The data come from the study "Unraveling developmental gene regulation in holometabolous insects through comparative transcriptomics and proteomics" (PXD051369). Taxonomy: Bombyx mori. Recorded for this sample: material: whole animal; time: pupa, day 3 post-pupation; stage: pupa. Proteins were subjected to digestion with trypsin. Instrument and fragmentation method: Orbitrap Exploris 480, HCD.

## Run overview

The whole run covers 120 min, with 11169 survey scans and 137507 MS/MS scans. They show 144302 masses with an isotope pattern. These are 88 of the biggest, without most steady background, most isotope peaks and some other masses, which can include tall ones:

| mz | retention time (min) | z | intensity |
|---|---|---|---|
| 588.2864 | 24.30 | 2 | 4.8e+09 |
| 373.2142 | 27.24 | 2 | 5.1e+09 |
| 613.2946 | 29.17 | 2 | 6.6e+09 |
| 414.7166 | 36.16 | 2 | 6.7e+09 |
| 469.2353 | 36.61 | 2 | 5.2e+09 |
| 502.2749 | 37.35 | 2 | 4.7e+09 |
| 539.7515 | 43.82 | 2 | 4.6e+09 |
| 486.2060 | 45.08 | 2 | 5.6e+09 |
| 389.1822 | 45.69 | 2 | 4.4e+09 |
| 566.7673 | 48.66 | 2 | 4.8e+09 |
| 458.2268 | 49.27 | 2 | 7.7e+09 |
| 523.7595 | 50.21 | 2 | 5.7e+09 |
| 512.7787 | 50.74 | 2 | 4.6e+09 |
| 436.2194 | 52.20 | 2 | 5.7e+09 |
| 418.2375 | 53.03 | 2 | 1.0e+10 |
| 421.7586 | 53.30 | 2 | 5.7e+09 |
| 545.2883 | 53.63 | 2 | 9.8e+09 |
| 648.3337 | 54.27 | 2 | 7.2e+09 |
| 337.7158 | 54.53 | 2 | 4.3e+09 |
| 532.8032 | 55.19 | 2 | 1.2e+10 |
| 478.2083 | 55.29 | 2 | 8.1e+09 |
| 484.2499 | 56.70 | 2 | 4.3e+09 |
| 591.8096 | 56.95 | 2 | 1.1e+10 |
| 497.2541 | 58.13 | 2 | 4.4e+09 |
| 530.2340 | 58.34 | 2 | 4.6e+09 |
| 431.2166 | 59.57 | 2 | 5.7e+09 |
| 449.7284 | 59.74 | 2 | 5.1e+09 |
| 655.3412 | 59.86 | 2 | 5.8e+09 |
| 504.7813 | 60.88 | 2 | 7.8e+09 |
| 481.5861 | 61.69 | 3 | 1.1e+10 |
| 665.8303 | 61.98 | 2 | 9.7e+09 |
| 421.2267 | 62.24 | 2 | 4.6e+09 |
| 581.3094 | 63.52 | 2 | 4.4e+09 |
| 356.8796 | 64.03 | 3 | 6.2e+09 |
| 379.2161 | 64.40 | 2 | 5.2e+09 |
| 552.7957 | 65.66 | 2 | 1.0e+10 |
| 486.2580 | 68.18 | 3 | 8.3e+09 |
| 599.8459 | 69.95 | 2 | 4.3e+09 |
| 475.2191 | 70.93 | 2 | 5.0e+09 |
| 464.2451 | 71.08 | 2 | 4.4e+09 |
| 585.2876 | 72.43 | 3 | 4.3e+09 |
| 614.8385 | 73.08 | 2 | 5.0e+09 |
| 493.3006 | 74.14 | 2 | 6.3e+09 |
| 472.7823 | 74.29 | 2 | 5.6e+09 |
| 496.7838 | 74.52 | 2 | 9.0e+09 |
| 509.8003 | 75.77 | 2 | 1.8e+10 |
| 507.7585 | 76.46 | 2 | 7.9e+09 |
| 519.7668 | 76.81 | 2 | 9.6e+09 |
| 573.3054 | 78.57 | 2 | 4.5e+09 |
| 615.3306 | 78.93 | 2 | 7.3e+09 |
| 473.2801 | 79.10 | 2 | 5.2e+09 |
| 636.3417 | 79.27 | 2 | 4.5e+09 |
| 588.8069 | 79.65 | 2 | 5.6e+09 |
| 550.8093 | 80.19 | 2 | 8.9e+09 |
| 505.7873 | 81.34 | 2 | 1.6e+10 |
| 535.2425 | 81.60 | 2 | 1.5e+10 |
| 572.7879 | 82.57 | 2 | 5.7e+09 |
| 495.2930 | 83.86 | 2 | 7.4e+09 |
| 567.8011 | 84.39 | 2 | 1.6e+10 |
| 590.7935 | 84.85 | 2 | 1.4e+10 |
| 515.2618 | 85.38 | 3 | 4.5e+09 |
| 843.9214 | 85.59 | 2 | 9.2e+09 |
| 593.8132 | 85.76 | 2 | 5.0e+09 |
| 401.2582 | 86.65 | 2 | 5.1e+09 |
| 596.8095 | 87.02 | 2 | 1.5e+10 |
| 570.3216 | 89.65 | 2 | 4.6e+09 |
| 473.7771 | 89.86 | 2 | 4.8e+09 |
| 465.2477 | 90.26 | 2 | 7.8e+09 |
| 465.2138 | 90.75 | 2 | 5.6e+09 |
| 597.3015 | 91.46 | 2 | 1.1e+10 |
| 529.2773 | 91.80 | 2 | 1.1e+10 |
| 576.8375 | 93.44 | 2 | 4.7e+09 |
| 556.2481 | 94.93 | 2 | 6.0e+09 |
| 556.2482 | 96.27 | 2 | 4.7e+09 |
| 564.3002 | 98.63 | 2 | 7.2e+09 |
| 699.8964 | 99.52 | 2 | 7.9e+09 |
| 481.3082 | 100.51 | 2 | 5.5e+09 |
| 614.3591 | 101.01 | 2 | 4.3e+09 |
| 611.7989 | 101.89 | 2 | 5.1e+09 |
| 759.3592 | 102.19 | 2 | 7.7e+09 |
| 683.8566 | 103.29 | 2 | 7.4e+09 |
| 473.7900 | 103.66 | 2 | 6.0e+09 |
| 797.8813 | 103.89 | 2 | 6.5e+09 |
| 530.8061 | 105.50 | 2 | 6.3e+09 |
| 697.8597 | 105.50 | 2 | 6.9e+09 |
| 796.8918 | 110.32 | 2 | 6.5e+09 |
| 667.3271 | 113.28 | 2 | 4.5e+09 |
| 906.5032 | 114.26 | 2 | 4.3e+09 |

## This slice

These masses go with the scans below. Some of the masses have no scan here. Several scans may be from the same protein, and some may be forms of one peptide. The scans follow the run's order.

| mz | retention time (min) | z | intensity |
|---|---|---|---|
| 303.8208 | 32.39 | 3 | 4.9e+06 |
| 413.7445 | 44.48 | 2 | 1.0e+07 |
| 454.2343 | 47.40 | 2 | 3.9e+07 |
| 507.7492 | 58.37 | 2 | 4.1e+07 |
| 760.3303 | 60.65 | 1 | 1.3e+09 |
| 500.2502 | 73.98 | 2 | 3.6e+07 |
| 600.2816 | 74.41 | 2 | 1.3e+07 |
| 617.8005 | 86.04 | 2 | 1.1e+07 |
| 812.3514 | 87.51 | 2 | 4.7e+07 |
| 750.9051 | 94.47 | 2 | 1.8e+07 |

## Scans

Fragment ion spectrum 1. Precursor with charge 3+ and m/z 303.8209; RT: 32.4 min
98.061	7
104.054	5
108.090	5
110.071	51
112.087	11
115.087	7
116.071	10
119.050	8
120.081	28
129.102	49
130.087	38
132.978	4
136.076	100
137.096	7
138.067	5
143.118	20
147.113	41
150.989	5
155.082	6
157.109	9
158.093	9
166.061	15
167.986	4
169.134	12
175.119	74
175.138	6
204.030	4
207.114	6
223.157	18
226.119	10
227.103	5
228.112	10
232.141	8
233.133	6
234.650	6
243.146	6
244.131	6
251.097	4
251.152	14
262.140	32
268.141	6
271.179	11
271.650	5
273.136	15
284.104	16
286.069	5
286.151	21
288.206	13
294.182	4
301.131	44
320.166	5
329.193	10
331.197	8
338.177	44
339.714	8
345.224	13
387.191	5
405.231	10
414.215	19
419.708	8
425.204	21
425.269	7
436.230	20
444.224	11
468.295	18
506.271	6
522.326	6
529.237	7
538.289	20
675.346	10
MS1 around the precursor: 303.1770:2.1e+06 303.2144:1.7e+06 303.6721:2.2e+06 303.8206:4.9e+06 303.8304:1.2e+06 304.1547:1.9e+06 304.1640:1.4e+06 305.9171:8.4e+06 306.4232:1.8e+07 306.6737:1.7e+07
Best candidate: AYHIYDK (99%)
Fragment annotation:
147.113  y1
262.140  y2
425.204  y3
538.289  y4
675.346  y5
338.177  y5(2+)
419.708  y6(2+)
129.102  y1-H2O
130.087  y1-NH3
244.131  y2-H2O
207.114  a2
414.215  int(YHI)
529.237  int(HIYD)
110.071  immonium H
136.076  immonium Y

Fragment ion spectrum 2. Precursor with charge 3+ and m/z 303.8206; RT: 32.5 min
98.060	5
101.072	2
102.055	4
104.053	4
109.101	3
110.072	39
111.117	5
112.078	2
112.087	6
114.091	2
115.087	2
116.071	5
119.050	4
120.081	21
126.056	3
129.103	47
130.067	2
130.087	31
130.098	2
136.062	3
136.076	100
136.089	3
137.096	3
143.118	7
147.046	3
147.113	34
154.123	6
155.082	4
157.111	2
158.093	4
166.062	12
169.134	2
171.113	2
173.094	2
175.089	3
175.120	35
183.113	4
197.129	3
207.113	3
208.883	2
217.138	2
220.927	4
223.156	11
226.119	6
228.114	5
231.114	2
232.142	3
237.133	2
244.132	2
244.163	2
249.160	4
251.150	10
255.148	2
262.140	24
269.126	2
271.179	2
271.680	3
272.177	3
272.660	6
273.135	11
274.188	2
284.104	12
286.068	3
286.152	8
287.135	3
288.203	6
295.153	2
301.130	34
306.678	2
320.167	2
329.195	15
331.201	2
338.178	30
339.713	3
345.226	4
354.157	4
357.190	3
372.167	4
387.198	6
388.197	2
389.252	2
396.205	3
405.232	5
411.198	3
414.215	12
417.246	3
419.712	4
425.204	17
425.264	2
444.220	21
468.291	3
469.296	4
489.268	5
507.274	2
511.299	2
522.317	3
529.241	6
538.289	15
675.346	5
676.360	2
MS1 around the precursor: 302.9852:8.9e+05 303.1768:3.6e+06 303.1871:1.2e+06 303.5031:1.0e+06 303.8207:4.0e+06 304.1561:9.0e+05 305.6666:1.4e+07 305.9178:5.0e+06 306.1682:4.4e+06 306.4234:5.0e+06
The same precursor as scan 1 and at about the same time. Recurring here: that scan's y1, y2, y3, y4, y5, y5(2+) and y6(2+).
Best candidate: AYHIYDK (99%)
Fragment annotation:
147.113  y1
262.140  y2
425.204  y3
538.289  y4
675.346  y5
338.178  y5(2+)
419.712  y6(2+)
372.167  b3
129.103  y1-H2O
130.087  y1-NH3
244.132  y2-H2O
411.198  y6-NH3(2+)
354.157  b3-H2O
207.113  a2
414.215  int(YHI)
529.241  int(HIYD)
110.072  immonium H
136.076  immonium Y

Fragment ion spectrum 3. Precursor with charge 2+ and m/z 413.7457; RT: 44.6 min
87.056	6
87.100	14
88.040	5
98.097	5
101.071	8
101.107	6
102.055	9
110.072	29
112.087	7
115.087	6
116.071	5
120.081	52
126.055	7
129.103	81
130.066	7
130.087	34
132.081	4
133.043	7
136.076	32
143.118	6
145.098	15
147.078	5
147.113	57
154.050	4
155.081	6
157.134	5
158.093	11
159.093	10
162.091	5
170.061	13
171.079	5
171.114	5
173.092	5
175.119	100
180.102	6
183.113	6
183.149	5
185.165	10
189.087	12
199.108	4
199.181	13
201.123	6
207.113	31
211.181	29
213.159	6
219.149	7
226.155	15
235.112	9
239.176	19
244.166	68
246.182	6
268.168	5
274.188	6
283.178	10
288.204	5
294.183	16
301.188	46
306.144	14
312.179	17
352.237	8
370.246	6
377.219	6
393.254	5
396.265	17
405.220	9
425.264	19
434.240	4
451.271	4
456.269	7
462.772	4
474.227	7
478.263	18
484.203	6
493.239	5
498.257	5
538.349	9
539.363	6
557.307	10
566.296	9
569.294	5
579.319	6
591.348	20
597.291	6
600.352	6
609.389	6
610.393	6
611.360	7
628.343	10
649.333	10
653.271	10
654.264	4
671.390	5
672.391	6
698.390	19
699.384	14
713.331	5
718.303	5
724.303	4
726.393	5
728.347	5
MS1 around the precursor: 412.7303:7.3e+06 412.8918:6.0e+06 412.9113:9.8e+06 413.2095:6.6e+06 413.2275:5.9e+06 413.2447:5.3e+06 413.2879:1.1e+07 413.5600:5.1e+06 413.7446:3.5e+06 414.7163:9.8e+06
Best candidate: KSAFVFK (95%)
Fragment annotation:
147.113  y1
294.183  y2
393.254  y3
611.360  y5
698.390  y6
434.240  b4
129.103  y1-H2O
130.087  y1-NH3
199.108  b2-NH3
101.107  a1
120.081  immonium F

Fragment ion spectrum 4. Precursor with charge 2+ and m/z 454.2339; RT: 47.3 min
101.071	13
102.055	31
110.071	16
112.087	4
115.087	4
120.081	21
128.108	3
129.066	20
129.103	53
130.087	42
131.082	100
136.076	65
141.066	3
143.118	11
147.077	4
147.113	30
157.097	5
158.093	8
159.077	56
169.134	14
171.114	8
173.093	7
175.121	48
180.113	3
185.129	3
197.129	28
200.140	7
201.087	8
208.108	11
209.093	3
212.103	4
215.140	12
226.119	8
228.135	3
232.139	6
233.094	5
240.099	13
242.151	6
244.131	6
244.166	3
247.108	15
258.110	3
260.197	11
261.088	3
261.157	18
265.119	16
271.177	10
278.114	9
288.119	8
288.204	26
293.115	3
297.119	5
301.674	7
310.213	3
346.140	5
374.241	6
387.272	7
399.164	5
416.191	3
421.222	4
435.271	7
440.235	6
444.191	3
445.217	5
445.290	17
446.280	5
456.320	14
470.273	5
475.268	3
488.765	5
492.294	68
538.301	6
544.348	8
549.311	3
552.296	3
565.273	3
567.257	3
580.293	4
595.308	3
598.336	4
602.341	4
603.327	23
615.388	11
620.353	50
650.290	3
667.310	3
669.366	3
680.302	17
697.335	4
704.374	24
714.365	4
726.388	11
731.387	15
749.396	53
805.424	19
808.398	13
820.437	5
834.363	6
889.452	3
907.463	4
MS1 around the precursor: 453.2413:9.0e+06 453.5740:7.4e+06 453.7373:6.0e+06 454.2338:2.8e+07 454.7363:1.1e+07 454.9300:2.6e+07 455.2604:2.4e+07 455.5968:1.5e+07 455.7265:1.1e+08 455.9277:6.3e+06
Best candidate: SAEQGFLR (99%)
Fragment annotation:
175.121  y1
288.204  y2
435.271  y3
492.294  y4
620.353  y5
749.396  y6
820.437  y7
159.077  b2
288.119  b3
158.093  y1-NH3
271.177  y2-NH3
475.268  y4-NH3
603.327  y5-NH3
731.387  y6-H2O
141.066  b2-H2O
131.082  a2
907.463  precursor
101.071  immonium Q
102.055  immonium E
112.087  immonium R-NH3
120.081  immonium F

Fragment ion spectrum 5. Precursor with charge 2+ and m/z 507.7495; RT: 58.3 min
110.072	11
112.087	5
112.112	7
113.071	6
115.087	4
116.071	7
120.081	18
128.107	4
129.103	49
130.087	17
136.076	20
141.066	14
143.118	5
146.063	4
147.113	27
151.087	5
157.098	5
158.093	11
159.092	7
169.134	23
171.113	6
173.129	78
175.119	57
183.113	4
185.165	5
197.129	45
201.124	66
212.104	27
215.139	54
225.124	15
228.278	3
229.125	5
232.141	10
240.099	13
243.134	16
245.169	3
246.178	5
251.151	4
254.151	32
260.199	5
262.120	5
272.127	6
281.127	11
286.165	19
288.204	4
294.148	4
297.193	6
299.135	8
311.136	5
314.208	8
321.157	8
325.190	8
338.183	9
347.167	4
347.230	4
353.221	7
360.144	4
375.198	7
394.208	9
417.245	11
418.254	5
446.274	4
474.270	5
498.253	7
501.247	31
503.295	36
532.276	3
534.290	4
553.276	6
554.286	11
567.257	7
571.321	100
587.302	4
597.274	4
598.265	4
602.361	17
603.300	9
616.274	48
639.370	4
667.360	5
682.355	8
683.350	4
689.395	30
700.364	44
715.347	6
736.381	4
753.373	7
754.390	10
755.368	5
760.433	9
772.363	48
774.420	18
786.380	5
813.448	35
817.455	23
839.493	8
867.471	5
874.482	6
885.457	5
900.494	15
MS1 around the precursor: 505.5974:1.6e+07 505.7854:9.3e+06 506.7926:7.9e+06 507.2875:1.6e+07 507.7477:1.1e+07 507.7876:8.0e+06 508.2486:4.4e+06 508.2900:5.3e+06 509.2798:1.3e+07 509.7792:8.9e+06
Best candidate: ELGVDYYR (99%)
Fragment annotation:
175.119  y1
338.183  y2
501.247  y3
616.274  y4
715.347  y5
772.363  y6
243.134  b2
158.093  y1-NH3
321.157  y2-NH3
598.265  y4-H2O
225.124  b2-H2O
215.139  a2
112.087  immonium R-NH3
136.076  immonium Y
Probably mixed in: SLIEPVAER (2+), giving b2 201.124, b3 314.208, y3 375.198, y4 474.270, y5 571.321, b6 639.370, y6 700.364, y7 813.448

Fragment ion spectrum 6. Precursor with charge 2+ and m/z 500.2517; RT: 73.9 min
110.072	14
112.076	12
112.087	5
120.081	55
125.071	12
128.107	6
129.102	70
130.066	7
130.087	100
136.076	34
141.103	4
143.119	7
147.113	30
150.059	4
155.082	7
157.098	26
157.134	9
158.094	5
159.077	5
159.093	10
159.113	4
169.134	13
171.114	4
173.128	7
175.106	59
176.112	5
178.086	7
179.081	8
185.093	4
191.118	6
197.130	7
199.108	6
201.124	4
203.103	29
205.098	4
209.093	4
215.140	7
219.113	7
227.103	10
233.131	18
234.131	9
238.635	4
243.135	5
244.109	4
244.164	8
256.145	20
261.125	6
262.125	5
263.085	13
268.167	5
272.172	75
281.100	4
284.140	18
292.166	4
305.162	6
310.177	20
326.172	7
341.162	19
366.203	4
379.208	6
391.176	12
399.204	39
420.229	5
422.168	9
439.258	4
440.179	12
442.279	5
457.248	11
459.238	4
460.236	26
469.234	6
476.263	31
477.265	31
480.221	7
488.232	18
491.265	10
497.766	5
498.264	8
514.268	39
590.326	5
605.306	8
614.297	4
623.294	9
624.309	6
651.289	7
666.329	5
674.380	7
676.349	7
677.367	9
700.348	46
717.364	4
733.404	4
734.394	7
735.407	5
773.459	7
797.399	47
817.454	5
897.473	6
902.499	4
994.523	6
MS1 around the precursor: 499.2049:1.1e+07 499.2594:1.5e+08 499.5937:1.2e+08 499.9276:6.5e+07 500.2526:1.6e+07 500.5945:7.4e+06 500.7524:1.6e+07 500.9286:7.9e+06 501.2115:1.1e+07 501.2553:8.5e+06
Best candidate: TTPWGFYK (99%)
Fragment annotation:
147.113  y1
310.177  y2
457.248  y3
514.268  y4
700.348  y5
797.399  y6
399.204  y6(2+)
203.103  b2
129.102  y1-H2O
130.087  y1-NH3
292.166  y2-H2O
185.093  b2-H2O
175.106  a2
341.162  int(PWG)
391.176  int(WGF)
488.232  int(PWGF)
120.081  immonium F
136.076  immonium Y
159.093  immonium W
Probably mixed in: M[+15.9949]IELPYKEPGFR (3+), giving b2 261.125, y3 379.208, y4 476.263, y5 605.306, y6 733.404

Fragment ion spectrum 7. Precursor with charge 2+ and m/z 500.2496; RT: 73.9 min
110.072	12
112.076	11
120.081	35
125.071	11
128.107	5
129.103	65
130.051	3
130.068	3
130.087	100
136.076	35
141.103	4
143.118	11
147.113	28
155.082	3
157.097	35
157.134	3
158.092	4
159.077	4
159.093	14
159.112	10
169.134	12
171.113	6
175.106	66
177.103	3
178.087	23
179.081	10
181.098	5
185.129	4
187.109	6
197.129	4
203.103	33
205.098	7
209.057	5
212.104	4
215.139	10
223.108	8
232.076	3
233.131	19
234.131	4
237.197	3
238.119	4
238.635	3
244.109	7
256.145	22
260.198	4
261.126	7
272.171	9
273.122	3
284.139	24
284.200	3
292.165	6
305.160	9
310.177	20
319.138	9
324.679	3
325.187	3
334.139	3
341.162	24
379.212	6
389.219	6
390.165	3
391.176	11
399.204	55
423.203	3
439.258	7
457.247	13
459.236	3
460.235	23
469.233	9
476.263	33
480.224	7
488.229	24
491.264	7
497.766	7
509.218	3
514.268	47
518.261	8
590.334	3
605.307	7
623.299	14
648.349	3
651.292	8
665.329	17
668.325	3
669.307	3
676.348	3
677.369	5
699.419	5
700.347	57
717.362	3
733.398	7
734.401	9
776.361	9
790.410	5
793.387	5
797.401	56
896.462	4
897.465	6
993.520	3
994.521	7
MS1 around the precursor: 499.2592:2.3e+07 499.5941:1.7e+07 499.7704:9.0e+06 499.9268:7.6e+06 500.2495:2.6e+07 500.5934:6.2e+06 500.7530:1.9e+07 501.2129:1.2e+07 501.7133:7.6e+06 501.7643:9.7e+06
The same precursor as scan 6 and at about the same time. Shared peaks include that scan's b2, y1, y2, y3, y4, y5, y6 and y6(2+).
Best candidate: TTPWGFYK (99%)
Fragment annotation:
147.113  y1
310.177  y2
457.247  y3
514.268  y4
700.347  y5
797.401  y6
399.204  y6(2+)
203.103  b2
129.103  y1-H2O
130.087  y1-NH3
292.165  y2-H2O
175.106  a2
177.103  int(GF-CO)
205.098  int(GF)
244.109  int(WG)
256.145  int(PW-CO)
284.139  int(PW)
341.162  int(PWG)
391.176  int(WGF)
488.229  int(PWGF)
651.292  int(PWGFY)
120.081  immonium F
136.076  immonium Y
159.093  immonium W
Probably mixed in: M[+15.9949]IELPYKEPGFR (3+), giving b2 261.126, y3 379.212, y4 476.263, y5 605.307, y6 733.398, y7 896.462, y8 993.520

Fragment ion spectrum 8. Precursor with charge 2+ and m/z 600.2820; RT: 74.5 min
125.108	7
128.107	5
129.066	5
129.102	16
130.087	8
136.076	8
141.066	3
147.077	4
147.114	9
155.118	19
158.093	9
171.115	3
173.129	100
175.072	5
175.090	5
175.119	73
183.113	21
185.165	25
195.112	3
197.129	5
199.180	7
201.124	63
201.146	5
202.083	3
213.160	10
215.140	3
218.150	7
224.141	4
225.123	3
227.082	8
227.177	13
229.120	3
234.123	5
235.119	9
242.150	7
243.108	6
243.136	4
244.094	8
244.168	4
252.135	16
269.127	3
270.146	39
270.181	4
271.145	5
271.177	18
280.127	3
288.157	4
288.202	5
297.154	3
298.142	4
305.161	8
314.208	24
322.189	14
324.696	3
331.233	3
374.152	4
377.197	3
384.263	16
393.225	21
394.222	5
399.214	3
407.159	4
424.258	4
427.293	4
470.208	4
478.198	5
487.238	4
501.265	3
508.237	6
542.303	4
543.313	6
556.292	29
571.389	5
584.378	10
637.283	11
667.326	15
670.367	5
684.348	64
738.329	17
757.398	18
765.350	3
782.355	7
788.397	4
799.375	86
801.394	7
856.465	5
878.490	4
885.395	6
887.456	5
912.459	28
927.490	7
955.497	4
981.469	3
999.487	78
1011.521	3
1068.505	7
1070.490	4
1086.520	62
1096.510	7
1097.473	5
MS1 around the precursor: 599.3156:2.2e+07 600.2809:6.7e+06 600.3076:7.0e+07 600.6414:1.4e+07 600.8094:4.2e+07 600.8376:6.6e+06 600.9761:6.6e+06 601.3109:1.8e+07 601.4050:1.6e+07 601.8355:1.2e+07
Best candidate: LSNFTEMMAR (99%)
Fragment annotation:
175.119  y1
377.197  y3
508.237  y4
637.283  y5
738.329  y6
885.395  y7
201.124  b2
158.093  y1-NH3
183.113  b2-H2O
297.154  b3-H2O
298.142  b3-NH3
173.129  a2
Probably mixed in: LSSLDQYAFR (2+), giving b3 288.157, y2 322.189, y3 393.225, y4 556.292, y5 684.348, y6 799.375, y7 912.459, y8 999.487, y9 1086.520

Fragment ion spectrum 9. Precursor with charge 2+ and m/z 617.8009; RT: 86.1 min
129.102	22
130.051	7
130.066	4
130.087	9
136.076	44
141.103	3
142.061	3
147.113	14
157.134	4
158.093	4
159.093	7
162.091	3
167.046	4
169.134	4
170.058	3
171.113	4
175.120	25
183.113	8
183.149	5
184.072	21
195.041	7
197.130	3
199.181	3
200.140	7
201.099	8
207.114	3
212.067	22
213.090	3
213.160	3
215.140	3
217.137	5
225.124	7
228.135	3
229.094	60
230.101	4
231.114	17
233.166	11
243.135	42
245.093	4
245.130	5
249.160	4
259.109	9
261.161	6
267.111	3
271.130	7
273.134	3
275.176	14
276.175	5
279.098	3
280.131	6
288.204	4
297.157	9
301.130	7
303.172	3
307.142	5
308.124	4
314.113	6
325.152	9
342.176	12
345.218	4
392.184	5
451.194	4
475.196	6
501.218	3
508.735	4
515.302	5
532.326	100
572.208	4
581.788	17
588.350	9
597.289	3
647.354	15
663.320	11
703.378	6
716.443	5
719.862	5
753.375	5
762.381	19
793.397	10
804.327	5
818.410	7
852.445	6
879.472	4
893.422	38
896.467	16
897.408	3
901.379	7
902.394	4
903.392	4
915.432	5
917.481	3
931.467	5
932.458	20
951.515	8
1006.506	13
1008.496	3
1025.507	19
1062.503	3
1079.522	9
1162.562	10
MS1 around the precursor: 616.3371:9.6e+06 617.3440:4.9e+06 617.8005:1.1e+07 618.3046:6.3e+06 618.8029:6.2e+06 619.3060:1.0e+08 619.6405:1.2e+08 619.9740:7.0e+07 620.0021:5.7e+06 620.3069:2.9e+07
Best candidate: NNIMDDPFIR (99%)
Fragment annotation:
175.120  y1
288.204  y2
532.326  y4
647.354  y5
762.381  y6
893.422  y7
1006.506  y8
229.094  b2
342.176  b3
158.093  y1-NH3
515.302  y4-NH3
212.067  b2-NH3
325.152  b3-NH3
201.099  a2

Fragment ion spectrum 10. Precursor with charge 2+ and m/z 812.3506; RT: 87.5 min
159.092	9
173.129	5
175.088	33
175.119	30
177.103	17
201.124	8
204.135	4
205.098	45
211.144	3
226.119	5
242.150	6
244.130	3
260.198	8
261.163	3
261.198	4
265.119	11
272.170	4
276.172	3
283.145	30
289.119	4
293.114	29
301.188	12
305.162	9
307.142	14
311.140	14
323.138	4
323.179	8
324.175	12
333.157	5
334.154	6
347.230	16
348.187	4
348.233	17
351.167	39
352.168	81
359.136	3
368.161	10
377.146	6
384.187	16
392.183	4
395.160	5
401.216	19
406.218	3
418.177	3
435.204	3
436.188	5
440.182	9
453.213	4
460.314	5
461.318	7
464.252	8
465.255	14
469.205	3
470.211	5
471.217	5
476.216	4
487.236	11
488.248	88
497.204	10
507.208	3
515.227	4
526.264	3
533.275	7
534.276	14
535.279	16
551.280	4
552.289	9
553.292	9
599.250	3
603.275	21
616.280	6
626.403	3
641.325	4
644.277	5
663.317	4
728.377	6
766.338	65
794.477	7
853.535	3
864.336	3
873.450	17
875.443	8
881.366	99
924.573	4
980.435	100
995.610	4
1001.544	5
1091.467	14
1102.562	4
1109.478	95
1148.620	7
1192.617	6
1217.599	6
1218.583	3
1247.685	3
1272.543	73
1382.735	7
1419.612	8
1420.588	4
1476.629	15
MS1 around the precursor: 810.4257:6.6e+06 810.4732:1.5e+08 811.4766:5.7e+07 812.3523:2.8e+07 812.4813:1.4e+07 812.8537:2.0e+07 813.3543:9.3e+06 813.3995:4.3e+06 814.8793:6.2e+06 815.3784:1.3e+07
Best candidate: FGFYEVDYDSPER (99%)
Fragment annotation:
175.119  y1
401.216  y3
488.248  y4
603.275  y5
766.338  y6
881.366  y7
980.435  y8
1109.478  y9
1272.543  y10
1419.612  y11
1476.629  y12
205.098  b2
352.168  b3
515.227  b4
644.277  b5
384.187  y3-NH3
471.217  y4-NH3
864.336  y7-NH3
1091.467  y9-H2O
334.154  b3-H2O
177.103  a2
324.175  a3
487.236  a4
616.280  a5
265.119  int(YE-CO)
283.145  int(FY-CO)
293.114  int(YE)
311.140  int(FY)
368.161  int(GFY)
392.183  int(YEV)
440.182  int(FYE)
497.204  int(GFYE)
507.208  int(YEVD)

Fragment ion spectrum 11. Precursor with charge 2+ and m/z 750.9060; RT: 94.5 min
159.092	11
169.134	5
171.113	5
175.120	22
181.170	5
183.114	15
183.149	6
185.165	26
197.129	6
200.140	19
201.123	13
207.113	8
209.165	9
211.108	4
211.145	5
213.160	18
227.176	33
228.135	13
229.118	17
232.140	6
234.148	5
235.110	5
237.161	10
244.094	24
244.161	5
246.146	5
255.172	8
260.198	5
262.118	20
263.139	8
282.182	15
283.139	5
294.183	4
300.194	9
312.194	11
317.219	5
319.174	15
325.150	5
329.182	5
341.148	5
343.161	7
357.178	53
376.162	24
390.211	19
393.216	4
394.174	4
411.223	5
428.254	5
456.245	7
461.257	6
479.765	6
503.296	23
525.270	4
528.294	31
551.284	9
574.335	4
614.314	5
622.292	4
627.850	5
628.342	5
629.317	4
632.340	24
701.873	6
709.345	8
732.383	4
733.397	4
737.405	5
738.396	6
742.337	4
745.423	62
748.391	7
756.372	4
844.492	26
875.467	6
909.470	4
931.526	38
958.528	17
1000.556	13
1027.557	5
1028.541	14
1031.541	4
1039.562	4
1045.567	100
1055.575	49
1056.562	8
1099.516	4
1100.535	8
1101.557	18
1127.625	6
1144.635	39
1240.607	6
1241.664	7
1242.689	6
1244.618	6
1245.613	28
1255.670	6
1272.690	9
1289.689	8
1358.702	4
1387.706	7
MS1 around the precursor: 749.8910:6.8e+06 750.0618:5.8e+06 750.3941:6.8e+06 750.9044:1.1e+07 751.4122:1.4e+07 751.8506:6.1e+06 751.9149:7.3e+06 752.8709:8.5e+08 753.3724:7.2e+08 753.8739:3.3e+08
Best candidate: IDQVNSVLELASGR (99%)
Fragment annotation:
175.120  y1
232.140  y2
319.174  y3
390.211  y4
503.296  y5
632.340  y6
745.423  y7
844.492  y8
931.526  y9
1045.567  y10
1144.635  y11
1272.690  y12
229.118  b2
357.178  b3
456.245  b4
1027.557  y10-H2O
1028.541  y10-NH3
1255.670  y12-NH3
627.850  y12-H2O(2+)
628.342  y12-NH3(2+)
211.108  b2-H2O
201.123  a2
329.182  a3
428.254  a4
200.140  int(QV-CO)
228.135  int(QV)
244.094  int(DQ)
343.161  int(DQV)
Probably mixed in: VISFPPITNADVTK (2+), giving b2 213.160, b3 300.194, y7 748.391, y9 958.528, y10 1055.575

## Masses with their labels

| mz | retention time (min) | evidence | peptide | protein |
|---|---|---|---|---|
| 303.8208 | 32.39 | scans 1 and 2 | AYHIYDK | beta-glucosidase (A0A8R2C7J1) |
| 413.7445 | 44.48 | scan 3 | KSAFVFK | beta-glucosidase (A0A8R2C7J1) |
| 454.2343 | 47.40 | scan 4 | SAEQGFLR | beta-glucosidase (A0A8R2C7J1) |
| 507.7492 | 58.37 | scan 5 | ELGVDYYR | beta-glucosidase (A0A8R2C7J1) |
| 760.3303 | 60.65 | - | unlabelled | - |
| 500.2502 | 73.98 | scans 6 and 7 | TTPWGFYK | beta-glucosidase (A0A8R2C7J1) |
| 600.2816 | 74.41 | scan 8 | LSNFTEMMAR | COP9 signalosome complex subunit 2 (A0A8R2DLF5) |
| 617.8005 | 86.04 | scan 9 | NNIMDDPFIR | COP9 signalosome complex subunit 2 (A0A8R2DLF5) |
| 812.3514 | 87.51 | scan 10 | FGFYEVDYDSPER | beta-glucosidase (A0A8R2C7J1) |
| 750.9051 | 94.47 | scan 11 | IDQVNSVLELASGR | COP9 signalosome complex subunit 2 (A0A8R2DLF5) |

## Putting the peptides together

- Scans 1, 2, 3, 4, 5, 6, 7 and 10: 6 peptides of beta-glucosidase (A0A8R2C7J1). These scans cover residues 121-128, 257-263, 329-336, 406-413, 1040-1052 and 1058-1064 of its 1089 residues.
- Scans 8, 9 and 11: 3 peptides of COP9 signalosome complex subunit 2 (101740323, A0A8R2DLF5). These scans cover residues 86-95, 339-348 and 406-419 of its 447 residues.